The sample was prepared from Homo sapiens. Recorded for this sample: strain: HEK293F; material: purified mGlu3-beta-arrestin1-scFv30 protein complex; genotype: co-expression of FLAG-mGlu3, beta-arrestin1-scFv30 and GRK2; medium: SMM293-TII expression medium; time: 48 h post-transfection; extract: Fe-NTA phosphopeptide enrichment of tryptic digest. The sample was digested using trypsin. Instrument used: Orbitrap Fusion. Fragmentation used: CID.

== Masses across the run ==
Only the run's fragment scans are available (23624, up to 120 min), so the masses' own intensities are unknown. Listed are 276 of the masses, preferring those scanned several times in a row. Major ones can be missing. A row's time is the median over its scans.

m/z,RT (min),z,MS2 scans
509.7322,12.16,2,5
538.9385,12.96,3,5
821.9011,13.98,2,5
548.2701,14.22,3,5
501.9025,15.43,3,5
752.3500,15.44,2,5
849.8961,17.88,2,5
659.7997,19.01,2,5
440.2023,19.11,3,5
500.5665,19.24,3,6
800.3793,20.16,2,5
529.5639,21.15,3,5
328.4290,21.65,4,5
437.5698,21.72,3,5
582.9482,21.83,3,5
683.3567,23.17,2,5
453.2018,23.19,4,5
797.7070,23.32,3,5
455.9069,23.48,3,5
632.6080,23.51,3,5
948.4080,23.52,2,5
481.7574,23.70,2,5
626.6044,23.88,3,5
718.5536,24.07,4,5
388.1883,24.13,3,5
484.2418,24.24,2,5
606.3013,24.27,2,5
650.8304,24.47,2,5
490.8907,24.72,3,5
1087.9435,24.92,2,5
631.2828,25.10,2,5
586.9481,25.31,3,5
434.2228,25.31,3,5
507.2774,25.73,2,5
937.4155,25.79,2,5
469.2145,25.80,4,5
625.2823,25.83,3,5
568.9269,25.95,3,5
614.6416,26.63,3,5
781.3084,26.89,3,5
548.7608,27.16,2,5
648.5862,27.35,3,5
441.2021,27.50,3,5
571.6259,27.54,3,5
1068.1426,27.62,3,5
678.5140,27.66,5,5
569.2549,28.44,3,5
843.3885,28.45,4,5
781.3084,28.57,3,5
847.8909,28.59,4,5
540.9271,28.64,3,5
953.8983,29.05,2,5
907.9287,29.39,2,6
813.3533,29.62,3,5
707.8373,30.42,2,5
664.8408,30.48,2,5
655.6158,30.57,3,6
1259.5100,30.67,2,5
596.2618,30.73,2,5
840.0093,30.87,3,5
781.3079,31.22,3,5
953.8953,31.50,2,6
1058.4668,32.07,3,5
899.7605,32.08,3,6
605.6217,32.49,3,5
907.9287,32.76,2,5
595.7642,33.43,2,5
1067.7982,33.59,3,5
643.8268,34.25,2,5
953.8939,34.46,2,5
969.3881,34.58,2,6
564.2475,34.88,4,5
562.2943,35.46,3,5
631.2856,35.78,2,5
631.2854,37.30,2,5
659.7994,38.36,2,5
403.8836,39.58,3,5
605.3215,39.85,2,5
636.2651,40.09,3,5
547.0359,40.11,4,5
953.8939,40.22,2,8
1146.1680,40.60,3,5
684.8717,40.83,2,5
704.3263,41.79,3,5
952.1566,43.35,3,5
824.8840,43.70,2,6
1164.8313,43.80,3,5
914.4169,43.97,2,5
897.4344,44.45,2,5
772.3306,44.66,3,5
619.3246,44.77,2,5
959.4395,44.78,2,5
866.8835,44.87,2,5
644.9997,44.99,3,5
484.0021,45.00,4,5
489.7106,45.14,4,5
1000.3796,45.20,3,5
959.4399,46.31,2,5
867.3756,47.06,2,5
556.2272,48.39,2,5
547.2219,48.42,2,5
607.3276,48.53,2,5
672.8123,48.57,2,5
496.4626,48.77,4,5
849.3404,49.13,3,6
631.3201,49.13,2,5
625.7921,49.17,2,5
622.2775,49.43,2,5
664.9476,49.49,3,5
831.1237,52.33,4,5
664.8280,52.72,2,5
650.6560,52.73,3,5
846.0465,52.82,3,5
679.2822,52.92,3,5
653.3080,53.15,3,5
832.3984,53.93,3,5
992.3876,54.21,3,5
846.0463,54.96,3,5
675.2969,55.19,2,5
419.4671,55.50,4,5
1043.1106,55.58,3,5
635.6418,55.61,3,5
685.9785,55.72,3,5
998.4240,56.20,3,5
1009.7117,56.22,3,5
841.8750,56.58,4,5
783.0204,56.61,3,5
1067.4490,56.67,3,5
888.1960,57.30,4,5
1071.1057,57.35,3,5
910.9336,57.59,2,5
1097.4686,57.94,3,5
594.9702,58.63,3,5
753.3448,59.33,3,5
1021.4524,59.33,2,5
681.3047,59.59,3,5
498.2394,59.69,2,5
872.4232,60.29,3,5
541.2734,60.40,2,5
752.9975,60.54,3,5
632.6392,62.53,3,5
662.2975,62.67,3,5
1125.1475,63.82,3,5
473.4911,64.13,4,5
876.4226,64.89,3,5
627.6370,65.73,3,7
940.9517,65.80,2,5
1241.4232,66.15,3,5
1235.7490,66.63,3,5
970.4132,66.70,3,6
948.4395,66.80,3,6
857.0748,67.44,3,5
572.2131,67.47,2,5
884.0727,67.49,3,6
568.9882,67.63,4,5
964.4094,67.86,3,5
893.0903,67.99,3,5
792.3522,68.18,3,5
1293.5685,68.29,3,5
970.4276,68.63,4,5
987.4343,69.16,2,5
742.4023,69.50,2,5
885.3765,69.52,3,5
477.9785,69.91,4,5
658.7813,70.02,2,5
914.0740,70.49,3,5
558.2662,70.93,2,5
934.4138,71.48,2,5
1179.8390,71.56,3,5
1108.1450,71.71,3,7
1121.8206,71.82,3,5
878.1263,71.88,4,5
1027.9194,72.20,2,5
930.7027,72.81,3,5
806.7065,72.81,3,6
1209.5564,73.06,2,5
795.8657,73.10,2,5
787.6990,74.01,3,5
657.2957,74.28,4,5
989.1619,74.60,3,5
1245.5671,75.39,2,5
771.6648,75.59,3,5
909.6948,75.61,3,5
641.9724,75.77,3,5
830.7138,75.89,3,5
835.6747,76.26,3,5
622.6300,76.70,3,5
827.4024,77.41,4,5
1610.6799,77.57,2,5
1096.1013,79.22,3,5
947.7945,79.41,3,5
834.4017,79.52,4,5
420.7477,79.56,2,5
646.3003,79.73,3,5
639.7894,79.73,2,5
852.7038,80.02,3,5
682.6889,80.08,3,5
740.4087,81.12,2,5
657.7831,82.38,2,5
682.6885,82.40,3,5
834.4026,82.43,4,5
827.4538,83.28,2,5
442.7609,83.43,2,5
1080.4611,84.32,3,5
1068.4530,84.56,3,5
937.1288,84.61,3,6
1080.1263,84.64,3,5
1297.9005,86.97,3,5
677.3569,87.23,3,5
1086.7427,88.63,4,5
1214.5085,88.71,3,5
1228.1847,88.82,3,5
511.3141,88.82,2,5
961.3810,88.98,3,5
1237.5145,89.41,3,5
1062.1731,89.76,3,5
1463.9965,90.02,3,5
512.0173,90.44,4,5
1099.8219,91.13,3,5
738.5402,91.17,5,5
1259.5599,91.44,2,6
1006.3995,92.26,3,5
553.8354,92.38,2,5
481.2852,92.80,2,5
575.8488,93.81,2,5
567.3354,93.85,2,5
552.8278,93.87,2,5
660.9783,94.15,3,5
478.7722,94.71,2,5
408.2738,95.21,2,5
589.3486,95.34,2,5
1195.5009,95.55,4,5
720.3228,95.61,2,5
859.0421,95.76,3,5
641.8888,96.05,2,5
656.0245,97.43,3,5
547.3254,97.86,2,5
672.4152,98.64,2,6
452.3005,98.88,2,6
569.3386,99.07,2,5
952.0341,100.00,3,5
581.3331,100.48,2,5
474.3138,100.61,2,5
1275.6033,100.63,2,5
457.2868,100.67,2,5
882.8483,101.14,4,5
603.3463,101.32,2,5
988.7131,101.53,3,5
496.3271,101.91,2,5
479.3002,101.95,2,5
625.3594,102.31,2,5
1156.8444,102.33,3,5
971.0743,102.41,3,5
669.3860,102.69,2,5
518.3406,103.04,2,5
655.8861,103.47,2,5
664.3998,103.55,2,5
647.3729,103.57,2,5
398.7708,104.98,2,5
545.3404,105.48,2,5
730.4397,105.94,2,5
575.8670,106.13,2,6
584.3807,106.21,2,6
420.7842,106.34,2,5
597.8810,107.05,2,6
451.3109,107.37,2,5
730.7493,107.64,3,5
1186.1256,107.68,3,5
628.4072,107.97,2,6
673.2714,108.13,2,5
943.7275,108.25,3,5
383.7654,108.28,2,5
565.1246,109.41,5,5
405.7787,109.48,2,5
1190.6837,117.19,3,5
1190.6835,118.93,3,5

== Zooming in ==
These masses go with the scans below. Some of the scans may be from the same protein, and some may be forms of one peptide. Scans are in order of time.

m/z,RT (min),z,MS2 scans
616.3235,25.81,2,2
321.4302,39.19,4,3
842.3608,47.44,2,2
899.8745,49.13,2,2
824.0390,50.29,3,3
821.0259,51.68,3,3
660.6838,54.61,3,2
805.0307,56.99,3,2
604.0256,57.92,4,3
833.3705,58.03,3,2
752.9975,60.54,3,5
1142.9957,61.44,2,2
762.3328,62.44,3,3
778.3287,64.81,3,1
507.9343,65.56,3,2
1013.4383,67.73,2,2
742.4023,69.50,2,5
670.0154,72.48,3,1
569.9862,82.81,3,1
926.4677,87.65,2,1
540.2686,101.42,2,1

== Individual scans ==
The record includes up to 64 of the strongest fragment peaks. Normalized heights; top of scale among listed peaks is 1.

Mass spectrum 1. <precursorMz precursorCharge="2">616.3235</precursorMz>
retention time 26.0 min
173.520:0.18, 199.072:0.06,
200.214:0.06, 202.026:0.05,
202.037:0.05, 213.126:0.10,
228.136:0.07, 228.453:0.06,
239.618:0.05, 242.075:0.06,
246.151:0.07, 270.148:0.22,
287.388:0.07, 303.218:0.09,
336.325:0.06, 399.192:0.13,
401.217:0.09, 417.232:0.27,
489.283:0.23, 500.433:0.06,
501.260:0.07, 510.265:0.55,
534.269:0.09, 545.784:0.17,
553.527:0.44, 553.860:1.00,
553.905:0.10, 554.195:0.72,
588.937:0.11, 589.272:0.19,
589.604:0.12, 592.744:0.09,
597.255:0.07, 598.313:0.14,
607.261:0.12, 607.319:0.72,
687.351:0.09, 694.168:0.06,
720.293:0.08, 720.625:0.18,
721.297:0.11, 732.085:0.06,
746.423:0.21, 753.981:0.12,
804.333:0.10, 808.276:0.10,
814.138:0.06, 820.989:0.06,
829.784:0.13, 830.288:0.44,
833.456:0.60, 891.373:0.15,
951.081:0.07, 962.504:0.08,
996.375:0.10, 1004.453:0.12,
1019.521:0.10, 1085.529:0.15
Interpretation: (+27.99)-LAGESESNLRK
How sure: 85%
Source protein: Transitional endoplasmic reticulum ATPase (VCP, P55072)
Marked peaks:
213.126  b2
270.148  b3
303.218  y2
399.192  b4
417.232  y7^2
501.260  y9-H2O^2
510.265  y9^2
534.269  b10-H2O^2
545.784  y10^2
597.255  b6-H2O
607.319  precursor-H2O^2
746.423  y6
833.456  y7
962.504  y8
1019.521  y9
1085.529  b10

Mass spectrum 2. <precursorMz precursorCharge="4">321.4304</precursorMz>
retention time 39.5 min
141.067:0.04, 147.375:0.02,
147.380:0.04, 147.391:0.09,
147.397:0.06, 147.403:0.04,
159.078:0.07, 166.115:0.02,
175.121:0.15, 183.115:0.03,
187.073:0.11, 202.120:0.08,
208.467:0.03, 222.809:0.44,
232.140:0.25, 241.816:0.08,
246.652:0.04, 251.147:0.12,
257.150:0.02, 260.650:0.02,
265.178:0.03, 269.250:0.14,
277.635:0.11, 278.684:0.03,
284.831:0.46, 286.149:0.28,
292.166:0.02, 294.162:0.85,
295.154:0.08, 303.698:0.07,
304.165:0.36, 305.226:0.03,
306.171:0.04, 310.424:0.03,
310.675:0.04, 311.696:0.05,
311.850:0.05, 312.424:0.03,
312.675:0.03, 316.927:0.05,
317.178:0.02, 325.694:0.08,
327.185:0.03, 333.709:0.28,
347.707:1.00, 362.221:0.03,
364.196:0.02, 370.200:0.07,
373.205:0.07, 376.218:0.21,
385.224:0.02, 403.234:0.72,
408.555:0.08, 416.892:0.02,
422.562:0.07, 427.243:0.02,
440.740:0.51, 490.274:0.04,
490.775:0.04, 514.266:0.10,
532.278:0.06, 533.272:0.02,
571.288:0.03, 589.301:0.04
Interpretation: REK(+42.05)THGEVER
How sure: 85%
Source protein: Transitional endoplasmic reticulum ATPase (VCP, P55072)
Marked peaks:
159.078  int GE-CO
175.121  y1
187.073  int GE
202.120  y3^2
232.140  b5^3
251.147  b6^3
294.162  b7^3
295.154  y5^2
304.165  y2
316.927  precursor-H2O^4
317.178  precursor-H2O^4 M+1
327.185  b8^3
347.707  b5^2
370.200  b9^3
376.218  b6^2
385.224  y3-H2O
403.234  y3
440.740  b7^2
490.274  b8^2
490.775  b8^2 M+1
514.266  y4-H2O
532.278  y4
571.288  y5-H2O
589.301  y5

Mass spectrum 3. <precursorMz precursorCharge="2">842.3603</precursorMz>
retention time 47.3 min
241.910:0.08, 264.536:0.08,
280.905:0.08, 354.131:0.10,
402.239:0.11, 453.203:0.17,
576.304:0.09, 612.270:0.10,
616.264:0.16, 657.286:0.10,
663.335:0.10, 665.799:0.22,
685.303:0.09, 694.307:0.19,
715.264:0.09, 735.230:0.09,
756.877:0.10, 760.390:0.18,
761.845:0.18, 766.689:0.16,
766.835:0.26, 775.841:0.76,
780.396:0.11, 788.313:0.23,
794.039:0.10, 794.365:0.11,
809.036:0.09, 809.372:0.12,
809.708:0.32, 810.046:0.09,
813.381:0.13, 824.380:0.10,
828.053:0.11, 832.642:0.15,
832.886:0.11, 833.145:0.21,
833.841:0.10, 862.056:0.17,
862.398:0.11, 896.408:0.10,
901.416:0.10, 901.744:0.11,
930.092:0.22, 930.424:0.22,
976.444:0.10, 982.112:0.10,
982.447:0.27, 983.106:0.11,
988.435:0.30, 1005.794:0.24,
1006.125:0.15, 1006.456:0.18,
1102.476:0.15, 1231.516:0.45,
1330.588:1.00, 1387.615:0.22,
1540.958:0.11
Interpretation: REDEEESLNEVGYD
How sure: 99%
Source protein: Transitional endoplasmic reticulum ATPase (VCP, P55072)
Marked peaks:
354.131  y3
453.203  y4
616.264  b10^2
657.286  b11-NH3^2
665.799  b11^2
685.303  b12-H2O^2
694.307  b12^2
766.835  b13-H2O^2
775.841  b13^2
788.313  b6
809.372  y7
833.841  precursor-NH3^2
896.408  y8
988.435  b8
1102.476  b9
1231.516  b10
1330.588  b11
1387.615  b12

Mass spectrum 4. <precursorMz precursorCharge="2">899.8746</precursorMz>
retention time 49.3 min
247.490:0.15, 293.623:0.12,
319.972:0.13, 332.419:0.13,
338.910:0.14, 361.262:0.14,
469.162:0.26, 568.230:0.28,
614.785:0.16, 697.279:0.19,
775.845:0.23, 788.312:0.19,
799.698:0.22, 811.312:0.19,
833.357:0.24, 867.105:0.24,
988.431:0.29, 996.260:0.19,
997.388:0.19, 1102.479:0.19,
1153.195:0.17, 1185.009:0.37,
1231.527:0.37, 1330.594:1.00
Relative to scan 3, the neutral mass is about 115.03 Da heavier. Recurring here: that scan's b6, b8, b9, b10, b11 and b13^2. Moved by the same mass: scan 3's y3 to 469.162 (y4 here), y4 to 568.230 (y5 here).
Interpretation: REDEEESLNEVGYDD
How sure: 99%
Source protein: Transitional endoplasmic reticulum ATPase (VCP, P55072)
Marked peaks:
469.162  y4
568.230  y5
697.279  y6
775.845  b13^2
788.312  b6
811.312  y7
833.357  b14^2
988.431  b8
1102.479  b9
1231.527  b10
1330.594  b11

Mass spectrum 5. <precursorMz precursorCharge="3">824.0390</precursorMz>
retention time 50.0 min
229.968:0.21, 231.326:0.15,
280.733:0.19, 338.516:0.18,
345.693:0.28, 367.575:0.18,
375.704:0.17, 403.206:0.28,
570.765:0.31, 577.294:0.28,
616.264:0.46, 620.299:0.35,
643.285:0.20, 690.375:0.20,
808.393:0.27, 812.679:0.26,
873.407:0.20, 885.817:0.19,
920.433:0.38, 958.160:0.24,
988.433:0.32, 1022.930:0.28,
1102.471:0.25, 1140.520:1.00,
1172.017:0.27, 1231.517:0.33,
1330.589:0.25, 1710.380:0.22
Against scan 4, the neutral mass is about 671.36 Da heavier. The peaks in common include scan 4's b8, b9, b10 and b11. Shifted by that mass: scan 4's y4 to 1140.520 (y10 here).
Interpretation: REDEEESLNEVGYDDIGGC(+57.02)RK
How sure: 90%
Source protein: Transitional endoplasmic reticulum ATPase (VCP, P55072)
Marked peaks:
345.693  y6^2
403.206  y7^2
570.765  y10^2
577.294  y5
616.264  b10^2
620.299  y11^2
690.375  y6
920.433  y8
988.433  b8
1102.471  b9
1140.520  y10
1231.517  b10
1330.589  b11

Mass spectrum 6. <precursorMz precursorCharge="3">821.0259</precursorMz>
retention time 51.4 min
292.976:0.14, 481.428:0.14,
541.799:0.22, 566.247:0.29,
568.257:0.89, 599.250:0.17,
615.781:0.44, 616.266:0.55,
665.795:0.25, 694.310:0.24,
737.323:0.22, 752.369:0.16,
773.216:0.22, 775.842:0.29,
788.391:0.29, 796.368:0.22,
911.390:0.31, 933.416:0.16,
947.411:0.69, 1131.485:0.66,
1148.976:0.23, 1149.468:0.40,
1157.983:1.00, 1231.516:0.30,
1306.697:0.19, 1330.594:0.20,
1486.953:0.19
Interpretation: REDEEESLNEVGYDDIGGC(+47.98)RK
How sure: 30%
Source protein: Transitional endoplasmic reticulum ATPase (VCP, P55072), if the peptide is right
Marked peaks:
566.247  y10^2
568.257  y5
615.781  y11^2
616.266  b10^2
665.795  b11^2
694.310  b12^2
737.323  y13^2
775.842  b13^2
796.368  y7
911.390  y8
947.411  b16^2
1131.485  y10
1148.976  b20-H2O^2
1149.468  b20-NH3^2
1157.983  b20^2
1231.516  b10
1330.594  b11

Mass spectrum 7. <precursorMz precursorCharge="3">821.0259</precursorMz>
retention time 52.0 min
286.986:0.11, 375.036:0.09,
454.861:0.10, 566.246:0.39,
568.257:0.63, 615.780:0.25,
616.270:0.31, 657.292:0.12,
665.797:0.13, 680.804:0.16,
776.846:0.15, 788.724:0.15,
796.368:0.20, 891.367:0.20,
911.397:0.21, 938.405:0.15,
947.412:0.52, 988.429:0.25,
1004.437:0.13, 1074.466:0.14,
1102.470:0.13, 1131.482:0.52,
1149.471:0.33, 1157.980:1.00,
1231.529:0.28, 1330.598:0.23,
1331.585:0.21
Relative to scan 5, the neutral mass is about 9.04 Da lighter. Recurring here: scan 5's b8, b9, b10 and b11. Shifted by that mass, divided by the ion's charge: scan 5's y5 to 568.257, y8 to 911.397, y10 to 1131.482, y10^2 to 566.246, y11^2 to 615.780.
Interpretation: REDEEESLNEVGYDDIGGC(+47.98)RK
How sure: 80%
Source protein: Transitional endoplasmic reticulum ATPase (VCP, P55072), if the peptide is right
Marked peaks:
566.246  y10^2
568.257  y5
615.780  y11^2
665.797  b11^2
796.368  y7
911.397  y8
938.405  b16-H2O^2
947.412  b16^2
988.429  b8
1004.437  b18^2
1074.466  y9
1102.470  b9
1131.482  y10
1149.471  b20-NH3^2
1157.980  b20^2
1231.529  b10
1330.598  b11

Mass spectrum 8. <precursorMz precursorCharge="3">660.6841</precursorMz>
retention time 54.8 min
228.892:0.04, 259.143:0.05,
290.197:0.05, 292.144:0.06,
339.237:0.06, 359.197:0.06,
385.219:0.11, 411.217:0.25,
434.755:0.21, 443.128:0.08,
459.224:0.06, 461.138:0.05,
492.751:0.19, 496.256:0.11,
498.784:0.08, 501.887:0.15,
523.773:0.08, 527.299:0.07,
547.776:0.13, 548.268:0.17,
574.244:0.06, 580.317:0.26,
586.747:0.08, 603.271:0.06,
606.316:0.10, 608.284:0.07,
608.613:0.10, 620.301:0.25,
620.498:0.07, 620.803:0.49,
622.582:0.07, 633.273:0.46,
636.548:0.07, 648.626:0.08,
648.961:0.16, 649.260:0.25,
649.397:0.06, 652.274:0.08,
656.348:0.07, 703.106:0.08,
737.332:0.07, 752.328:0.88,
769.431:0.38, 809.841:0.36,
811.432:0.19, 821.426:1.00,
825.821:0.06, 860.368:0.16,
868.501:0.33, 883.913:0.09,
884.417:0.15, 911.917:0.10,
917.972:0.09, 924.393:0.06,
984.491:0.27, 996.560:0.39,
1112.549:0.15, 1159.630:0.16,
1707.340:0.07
Interpretation: RELQELVQYPVEHPDK
How sure: 99%
Source protein: Transitional endoplasmic reticulum ATPase (VCP, P55072)
Marked peaks:
359.197  y3
385.219  b6^2
411.217  y7^2
434.755  b7^2
492.751  y8^2
496.256  y4
498.784  b8^2
527.299  b4
547.776  y9-H2O^2
548.268  y9-NH3^2
580.317  b9^2
606.316  y10^2
656.348  b5
769.431  b6
811.432  b13^2
821.426  y7
868.501  b7
984.491  y8
996.560  b8
1112.549  y9
1159.630  b9

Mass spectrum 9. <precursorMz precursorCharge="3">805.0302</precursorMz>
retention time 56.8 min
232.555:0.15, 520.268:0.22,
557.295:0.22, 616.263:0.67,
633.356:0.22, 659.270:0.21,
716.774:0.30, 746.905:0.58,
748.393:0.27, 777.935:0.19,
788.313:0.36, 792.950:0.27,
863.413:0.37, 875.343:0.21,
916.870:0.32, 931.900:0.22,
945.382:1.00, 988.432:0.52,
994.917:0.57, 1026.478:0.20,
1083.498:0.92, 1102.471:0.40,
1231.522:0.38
Relative to scan 5, the neutral mass is about 57.03 Da lighter. Shared peaks include that scan's b8, b9, b10 and b10^2. Moved by the same mass: that scan's y5 to 520.268, y6 to 633.356, y8 to 863.413, y10 to 1083.498.
Interpretation: REDEEESLNEVGYDDIGGCRK
How sure: 99%
Source protein: Transitional endoplasmic reticulum ATPase (VCP, P55072)
Marked peaks:
520.268  y5
616.263  b10^2
633.356  y6
659.270  b5
788.313  b6
863.413  y8
875.343  b7
988.432  b8
1026.478  y9
1083.498  y10
1102.471  b9
1231.522  b10

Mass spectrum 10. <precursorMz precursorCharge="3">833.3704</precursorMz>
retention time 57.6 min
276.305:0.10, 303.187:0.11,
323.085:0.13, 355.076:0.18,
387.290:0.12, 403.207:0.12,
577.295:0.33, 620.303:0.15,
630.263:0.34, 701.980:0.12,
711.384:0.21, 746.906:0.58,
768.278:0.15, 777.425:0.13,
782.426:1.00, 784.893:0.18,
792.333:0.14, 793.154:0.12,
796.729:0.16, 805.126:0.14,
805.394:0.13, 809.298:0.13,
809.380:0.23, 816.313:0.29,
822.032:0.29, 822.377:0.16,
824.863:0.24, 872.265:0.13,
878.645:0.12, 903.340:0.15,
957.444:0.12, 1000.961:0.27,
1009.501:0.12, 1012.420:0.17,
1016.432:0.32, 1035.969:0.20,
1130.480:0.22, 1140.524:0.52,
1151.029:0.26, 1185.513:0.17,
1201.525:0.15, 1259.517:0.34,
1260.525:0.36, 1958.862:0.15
Interpretation: not identified

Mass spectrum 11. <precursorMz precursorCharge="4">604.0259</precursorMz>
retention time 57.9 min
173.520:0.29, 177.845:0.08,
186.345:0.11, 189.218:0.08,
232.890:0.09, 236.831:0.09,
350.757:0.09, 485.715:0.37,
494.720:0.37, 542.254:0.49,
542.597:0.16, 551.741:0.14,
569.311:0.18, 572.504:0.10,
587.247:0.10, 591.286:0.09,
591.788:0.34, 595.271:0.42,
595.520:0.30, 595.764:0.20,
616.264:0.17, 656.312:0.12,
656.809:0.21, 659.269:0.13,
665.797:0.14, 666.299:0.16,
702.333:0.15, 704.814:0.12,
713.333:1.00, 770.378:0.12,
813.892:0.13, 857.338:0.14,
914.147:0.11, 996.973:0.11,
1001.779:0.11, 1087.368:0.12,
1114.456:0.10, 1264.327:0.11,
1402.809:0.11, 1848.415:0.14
Against scan 5, this peptide measures about 57.02 Da lighter. Recurring here: that scan's b10^2. Shifted by that mass, divided by the ion's charge: that scan's y10^2 to 542.254, y11^2 to 591.788.
Interpretation: REDEEESLNEVGYDDIGGCRK
How sure: 90%
Source protein: Transitional endoplasmic reticulum ATPase (VCP, P55072)
Marked peaks:
485.715  b8-H2O^2
494.720  b8^2
542.254  y10^2
542.597  y15^3
551.741  b9^2
591.788  y11^2
616.264  b10^2
656.312  y12^2
659.269  b5
665.797  b11^2
666.299  b11^2 M+1
704.814  y13-NH3^2
713.333  y13^2
857.338  b7-H2O

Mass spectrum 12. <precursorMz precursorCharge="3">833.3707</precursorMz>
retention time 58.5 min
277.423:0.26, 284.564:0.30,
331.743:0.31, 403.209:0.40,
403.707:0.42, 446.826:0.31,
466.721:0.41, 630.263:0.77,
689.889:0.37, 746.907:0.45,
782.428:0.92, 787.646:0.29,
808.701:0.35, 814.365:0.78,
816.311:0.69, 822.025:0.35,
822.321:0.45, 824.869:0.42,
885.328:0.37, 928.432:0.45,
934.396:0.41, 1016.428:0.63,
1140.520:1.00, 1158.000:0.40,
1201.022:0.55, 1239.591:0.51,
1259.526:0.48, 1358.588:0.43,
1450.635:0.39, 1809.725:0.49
Interpretation: (+27.99)-REDEEESLNEVGYDDIGGC(+57.02)RK
How sure: 30%
Source protein: Transitional endoplasmic reticulum ATPase (VCP, P55072), if the peptide is right
Marked peaks:
403.209  y7^2
630.263  b10^2
816.311  b6
885.328  b7-H2O
1016.428  b8
1140.520  y10
1239.591  y11
1259.526  b10
1358.588  b11

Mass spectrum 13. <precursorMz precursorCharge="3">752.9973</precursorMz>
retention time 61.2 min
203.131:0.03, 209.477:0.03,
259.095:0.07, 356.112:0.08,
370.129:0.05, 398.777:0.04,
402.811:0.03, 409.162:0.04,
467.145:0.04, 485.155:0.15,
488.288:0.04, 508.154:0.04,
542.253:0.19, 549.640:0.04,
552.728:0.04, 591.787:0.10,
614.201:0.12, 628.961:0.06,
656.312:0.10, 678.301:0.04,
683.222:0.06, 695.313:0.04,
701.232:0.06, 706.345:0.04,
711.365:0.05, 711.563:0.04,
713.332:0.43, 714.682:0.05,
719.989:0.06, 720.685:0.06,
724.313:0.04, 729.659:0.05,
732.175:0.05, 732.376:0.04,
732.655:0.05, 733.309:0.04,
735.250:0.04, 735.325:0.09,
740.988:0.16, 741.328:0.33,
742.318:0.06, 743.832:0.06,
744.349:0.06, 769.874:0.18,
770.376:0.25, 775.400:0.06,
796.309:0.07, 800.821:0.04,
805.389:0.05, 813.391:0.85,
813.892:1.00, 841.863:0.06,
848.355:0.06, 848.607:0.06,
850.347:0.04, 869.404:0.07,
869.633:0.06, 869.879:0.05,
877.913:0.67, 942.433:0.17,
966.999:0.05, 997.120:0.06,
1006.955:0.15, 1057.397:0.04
Relative to scan 11, this peptide measures about 156.10 Da lighter. Recurring here: that scan's y10^2, y11^2, y12^2 and y13^2.
Interpretation: EDEEESLNEVGYDDIGGCRK
How sure: 90%
Source protein: Transitional endoplasmic reticulum ATPase (VCP, P55072)
Marked peaks:
259.095  int EE
356.112  b3-H2O
485.155  b4-H2O
542.253  y10^2
591.787  y11^2
614.201  b5-H2O
656.312  y12^2
701.232  b6-H2O
713.332  y13^2
769.874  y14^2
770.376  y14^2 M+1
813.391  y15^2
813.892  y15^2 M+1
869.404  y16-NH3^2
877.913  y16^2
942.433  y17^2
1006.955  y18^2
1057.397  b9-H2O

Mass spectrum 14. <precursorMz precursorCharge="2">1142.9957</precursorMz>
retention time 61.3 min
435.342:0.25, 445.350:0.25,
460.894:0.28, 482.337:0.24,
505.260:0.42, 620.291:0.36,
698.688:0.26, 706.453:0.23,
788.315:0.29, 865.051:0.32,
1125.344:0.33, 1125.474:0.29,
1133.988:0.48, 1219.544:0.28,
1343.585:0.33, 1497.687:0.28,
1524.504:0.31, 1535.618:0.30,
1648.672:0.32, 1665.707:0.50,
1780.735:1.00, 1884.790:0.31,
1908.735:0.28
Interpretation: REDEEESLNEVGYDDIGGCR
How sure: 60%
Source protein: Transitional endoplasmic reticulum ATPase (VCP, P55072), if the peptide is right
Marked peaks:
505.260  y5
620.291  y6
788.315  b6
1133.988  precursor-H2O^2
1497.687  y14
1648.672  b14-NH3
1665.707  b14
1780.735  b15

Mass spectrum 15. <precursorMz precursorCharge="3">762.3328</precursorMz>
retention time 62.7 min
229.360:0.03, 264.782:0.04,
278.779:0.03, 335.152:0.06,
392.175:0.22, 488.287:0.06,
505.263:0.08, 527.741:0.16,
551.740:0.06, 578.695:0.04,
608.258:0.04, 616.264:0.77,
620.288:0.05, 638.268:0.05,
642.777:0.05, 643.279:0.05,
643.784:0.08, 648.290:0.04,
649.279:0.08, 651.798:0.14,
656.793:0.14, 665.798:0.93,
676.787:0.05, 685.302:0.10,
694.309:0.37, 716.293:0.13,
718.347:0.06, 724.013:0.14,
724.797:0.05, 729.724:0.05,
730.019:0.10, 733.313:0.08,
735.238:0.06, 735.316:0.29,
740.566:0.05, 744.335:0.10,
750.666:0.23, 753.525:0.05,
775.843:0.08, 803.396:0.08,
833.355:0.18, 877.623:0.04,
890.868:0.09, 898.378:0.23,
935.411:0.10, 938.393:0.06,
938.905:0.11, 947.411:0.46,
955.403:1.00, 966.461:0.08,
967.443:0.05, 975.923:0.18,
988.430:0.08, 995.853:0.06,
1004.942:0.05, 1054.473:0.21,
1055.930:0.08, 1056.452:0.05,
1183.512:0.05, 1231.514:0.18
Against scan 9, the neutral mass is about 128.09 Da lighter. The peaks in common include that scan's b8, b10 and b10^2. Moved by the same mass: scan 9's y5 to 392.175 (y4 here), y6 to 505.263 (y5 here), y8 to 735.316 (y7 here), y9 to 898.378 (y8 here), y10 to 955.403 (y9 here).
Interpretation: REDEEESLNEVGYDDIGGCR
How sure: 99%
Source protein: Transitional endoplasmic reticulum ATPase (VCP, P55072)
Marked peaks:
335.152  y3
392.175  y4
505.263  y5
527.741  y10^2
551.740  b9^2
616.264  b10^2
620.288  y6
649.279  y12^2
656.793  b11-H2O^2
665.798  b11^2
685.302  b12-H2O^2
694.309  b12^2
735.316  y7
775.843  b13^2
833.355  b14^2
890.868  b15^2
898.378  y8
938.905  b16-NH3^2
947.411  b16^2
955.403  y9
975.923  b17^2
988.430  b8
1054.473  y10
1055.930  b19^2
1183.512  y11
1231.514  b10

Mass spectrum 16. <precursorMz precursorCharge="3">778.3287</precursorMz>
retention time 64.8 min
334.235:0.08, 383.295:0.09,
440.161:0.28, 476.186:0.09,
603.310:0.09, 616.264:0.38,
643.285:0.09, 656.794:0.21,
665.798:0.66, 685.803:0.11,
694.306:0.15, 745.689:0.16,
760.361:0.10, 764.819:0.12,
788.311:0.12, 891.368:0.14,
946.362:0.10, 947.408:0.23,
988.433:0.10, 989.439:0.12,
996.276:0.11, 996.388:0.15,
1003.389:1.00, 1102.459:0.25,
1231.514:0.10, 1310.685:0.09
Interpretation: REDEEESLNEVGYDDIGGC(+47.98)R
How sure: 35%
Source protein: Transitional endoplasmic reticulum ATPase (VCP, P55072), if the peptide is right
Marked peaks:
440.161  y4
616.264  b10^2
656.794  b11-H2O^2
665.798  b11^2
685.803  b12-NH3^2
694.306  b12^2
764.819  y14-NH3^2
788.311  b6
946.362  y8
947.408  b16^2
988.433  b8
989.439  b8 M+1
1003.389  y9
1102.459  b9
1231.514  b10

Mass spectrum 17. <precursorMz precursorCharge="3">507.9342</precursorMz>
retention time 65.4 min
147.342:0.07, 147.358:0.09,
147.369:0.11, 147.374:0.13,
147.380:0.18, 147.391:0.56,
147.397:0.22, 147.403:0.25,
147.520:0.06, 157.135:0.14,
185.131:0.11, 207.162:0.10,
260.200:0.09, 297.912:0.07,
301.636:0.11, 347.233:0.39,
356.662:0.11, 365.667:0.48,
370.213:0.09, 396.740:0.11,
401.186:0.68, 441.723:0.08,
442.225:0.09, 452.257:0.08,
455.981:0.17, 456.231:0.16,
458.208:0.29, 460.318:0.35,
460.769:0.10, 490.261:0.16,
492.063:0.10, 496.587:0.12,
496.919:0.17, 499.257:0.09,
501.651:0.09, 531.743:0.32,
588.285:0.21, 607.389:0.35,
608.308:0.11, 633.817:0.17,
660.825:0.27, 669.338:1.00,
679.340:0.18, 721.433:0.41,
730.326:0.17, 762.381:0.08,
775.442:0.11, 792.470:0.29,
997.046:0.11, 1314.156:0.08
Interpretation: AIANECQANFISIK
How sure: 99%
Source protein: Transitional endoplasmic reticulum ATPase (VCP, P55072)
Marked peaks:
157.135  a2
185.131  b2
260.200  y2
347.233  y3
370.213  b4
396.740  y7^2
452.257  y8-NH3^2
460.318  y4
460.769  y8^2
499.257  b5
607.389  y5
633.817  y11^2
660.825  y12-NH3^2
669.338  y12^2
721.433  y6
730.326  b7
775.442  y7-NH3
792.470  y7

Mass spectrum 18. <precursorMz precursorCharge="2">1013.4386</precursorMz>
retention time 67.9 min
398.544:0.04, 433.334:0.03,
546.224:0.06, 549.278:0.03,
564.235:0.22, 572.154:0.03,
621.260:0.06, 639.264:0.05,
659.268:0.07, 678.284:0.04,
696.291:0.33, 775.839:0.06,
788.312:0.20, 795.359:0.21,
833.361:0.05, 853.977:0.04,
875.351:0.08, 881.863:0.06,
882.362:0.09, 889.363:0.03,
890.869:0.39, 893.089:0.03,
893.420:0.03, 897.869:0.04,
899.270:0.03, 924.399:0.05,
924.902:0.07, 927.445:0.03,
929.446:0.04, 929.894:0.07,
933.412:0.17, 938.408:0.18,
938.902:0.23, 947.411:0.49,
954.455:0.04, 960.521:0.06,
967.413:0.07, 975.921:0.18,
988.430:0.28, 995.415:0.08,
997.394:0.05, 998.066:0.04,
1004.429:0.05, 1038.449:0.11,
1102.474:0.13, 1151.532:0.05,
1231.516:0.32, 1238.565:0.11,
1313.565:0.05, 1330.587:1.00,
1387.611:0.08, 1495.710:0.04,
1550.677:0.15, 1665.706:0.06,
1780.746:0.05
Compared with scan 4, this peptide measures about 227.13 Da heavier. Shared peaks include scan 4's b6, b8, b9, b10, b11, b13^2 and b14^2. Moved by the same mass: scan 4's y4 to 696.291 (y7 here), y5 to 795.359 (y8 here), y6 to 924.399 (y9 here), y7 to 1038.449 (y10 here).
Interpretation: REDEEESLNEVGYDDIGG
How sure: 99%
Source protein: Transitional endoplasmic reticulum ATPase (VCP, P55072)
Marked peaks:
621.260  y6-H2O
639.264  y6
659.268  b5
678.284  y7-H2O
696.291  y7
775.839  b13^2
788.312  b6
795.359  y8
833.361  b14^2
875.351  b7
881.863  b15-H2O^2
882.362  b15-NH3^2
890.869  b15^2
924.399  y9
938.408  b16-H2O^2
938.902  b16-NH3^2
947.411  b16^2
967.413  b17-NH3^2
975.921  b17^2
988.430  b8
1004.429  precursor-H2O^2
1038.449  y10
1102.474  b9
1151.532  y11
1231.516  b10
1238.565  y12
1313.565  b11-NH3
1330.587  b11
1387.611  b12
1550.677  b13
1665.706  b14

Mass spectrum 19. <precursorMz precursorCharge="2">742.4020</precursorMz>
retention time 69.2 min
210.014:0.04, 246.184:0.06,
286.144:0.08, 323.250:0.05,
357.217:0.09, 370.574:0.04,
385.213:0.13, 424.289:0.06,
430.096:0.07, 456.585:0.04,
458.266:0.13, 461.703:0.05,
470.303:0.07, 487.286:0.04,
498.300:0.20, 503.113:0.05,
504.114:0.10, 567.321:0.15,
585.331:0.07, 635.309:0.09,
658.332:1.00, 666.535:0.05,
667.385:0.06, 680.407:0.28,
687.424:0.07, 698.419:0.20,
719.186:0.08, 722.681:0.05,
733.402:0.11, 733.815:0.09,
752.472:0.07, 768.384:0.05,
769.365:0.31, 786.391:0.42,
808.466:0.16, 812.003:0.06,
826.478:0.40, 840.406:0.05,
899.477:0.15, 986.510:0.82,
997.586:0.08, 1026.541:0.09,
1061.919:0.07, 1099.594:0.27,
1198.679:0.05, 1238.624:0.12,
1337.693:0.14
Interpretation: LGDVISIQPCPDVK
How sure: 99%
Source protein: Transitional endoplasmic reticulum ATPase (VCP, P55072)
Marked peaks:
246.184  y2
286.144  b3
357.217  a4
385.213  b4
458.266  y4
470.303  a5
498.300  b5
567.321  b6-H2O
585.331  b6
658.332  y6
680.407  b7-H2O
698.419  b7
733.402  precursor-H2O^2
768.384  y7-H2O
769.365  y7-NH3
786.391  y7
808.466  b8-H2O
826.478  b8
899.477  y8
986.510  y9
1026.541  b10
1099.594  y10
1238.624  b12
1337.693  b13

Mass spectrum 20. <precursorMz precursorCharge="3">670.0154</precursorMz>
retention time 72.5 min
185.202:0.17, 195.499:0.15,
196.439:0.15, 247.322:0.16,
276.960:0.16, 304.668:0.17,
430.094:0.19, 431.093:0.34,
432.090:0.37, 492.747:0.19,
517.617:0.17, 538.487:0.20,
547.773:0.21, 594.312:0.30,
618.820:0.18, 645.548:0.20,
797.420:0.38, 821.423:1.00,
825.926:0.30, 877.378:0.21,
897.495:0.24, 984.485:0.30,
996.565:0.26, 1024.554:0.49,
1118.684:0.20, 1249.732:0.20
Interpretation: (+27.99)-RELQELVQYPVEHPDK
How sure: 25%
Source protein: Transitional endoplasmic reticulum ATPase (VCP, P55072), if the peptide is right
Marked peaks:
492.747  y8^2
547.773  y9-H2O^2
594.312  b9^2
797.420  b6
821.423  y7
984.485  y8
1024.554  b8

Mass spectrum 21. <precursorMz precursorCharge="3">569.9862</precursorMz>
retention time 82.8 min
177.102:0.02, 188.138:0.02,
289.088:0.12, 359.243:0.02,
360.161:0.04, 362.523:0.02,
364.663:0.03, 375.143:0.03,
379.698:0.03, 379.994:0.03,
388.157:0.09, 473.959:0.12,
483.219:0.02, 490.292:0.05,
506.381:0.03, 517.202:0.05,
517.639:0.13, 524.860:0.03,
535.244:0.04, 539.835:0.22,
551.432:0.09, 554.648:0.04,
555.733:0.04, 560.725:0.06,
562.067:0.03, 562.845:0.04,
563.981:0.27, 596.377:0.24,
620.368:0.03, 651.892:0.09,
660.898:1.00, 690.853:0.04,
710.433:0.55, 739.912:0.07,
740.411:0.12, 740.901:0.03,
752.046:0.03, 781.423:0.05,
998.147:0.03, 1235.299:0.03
Interpretation: (+27.99)-EMVELPLRHPALFK
How sure: 40%
Source protein: Transitional endoplasmic reticulum ATPase (VCP, P55072), if the peptide is right
Marked peaks:
289.088  b2
360.161  a3
388.157  b3
473.959  y12^3
517.202  b4
517.639  y13^3
539.835  y9^2
563.981  precursor-H2O^3
596.377  y10^2
651.892  y11-H2O^2
660.898  y11^2
710.433  y12^2
781.423  b13^2

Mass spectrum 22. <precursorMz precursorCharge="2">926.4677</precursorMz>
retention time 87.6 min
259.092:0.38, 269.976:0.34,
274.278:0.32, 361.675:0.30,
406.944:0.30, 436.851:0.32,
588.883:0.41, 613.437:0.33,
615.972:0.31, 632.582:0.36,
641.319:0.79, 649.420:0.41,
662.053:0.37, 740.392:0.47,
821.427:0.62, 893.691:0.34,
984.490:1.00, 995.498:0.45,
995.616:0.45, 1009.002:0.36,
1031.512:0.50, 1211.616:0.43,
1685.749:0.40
Interpretation: none found

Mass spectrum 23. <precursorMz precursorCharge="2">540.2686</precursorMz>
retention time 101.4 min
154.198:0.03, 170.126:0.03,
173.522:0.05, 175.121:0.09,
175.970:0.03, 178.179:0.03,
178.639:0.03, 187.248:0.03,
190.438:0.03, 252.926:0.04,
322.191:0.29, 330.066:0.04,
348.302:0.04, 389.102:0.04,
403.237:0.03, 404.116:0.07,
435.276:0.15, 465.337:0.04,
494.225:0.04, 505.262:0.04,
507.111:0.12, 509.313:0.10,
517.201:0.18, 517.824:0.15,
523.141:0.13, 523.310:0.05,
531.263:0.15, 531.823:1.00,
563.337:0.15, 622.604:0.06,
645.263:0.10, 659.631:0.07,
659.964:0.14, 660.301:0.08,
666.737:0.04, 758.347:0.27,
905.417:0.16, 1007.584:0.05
Interpretation: (+27.99)-MDELQLFR
How sure: 90%
Source protein: Transitional endoplasmic reticulum ATPase (VCP, P55072)
Marked peaks:
175.121  y1
322.191  y2
403.237  y6^2
404.116  b3
435.276  y3
517.201  b4
531.263  precursor-H2O^2
563.337  y4
645.263  b5
758.347  b6
905.417  b7

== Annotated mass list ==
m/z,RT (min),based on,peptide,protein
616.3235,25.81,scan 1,(+27.99)-LAGESESNLRK,VCP
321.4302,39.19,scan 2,REK(+42.05)THGEVER,VCP
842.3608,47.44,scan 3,REDEEESLNEVGYD,VCP
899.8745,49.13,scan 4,REDEEESLNEVGYDD,VCP
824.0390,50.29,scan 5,REDEEESLNEVGYDDIGGC(+57.02)RK,VCP
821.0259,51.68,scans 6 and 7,REDEEESLNEVGYDDIGGC(+47.98)RK (uncertain),"VCP, if the peptide is right"
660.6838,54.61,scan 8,RELQELVQYPVEHPDK,VCP
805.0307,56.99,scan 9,REDEEESLNEVGYDDIGGCRK,VCP
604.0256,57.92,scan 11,REDEEESLNEVGYDDIGGCRK,VCP
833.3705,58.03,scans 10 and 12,(+27.99)-REDEEESLNEVGYDDIGGC(+57.02)RK (only a guess),"VCP, if the peptide is right"
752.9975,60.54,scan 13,EDEEESLNEVGYDDIGGCRK,VCP
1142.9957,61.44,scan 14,REDEEESLNEVGYDDIGGCR (uncertain),"VCP, if the peptide is right"
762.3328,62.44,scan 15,REDEEESLNEVGYDDIGGCR,VCP
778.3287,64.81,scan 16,REDEEESLNEVGYDDIGGC(+47.98)R (only a guess),"VCP, if the peptide is right"
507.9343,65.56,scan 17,AIANECQANFISIK,VCP
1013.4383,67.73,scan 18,REDEEESLNEVGYDDIGG,VCP
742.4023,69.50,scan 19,LGDVISIQPCPDVK,VCP
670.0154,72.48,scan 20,(+27.99)-RELQELVQYPVEHPDK (only a guess),"VCP, if the peptide is right"
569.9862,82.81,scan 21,(+27.99)-EMVELPLRHPALFK (only a guess),"VCP, if the peptide is right"
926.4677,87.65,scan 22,unknown,-
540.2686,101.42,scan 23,(+27.99)-MDELQLFR,VCP

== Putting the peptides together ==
- Scans 1, 2, 3, 4, 5, 8, 9, 11, 13, 15, 17, 18, 19 and 23: 12 peptides of Transitional endoplasmic reticulum ATPase (VCP, P55072). These scans cover residues 46-53, 96-109, 191-211, 278-288, 313-322, 487-502 and 530-543 of its 806 residues. Scans 6, 7, 12, 14, 16, 20 and 21 may belong here too.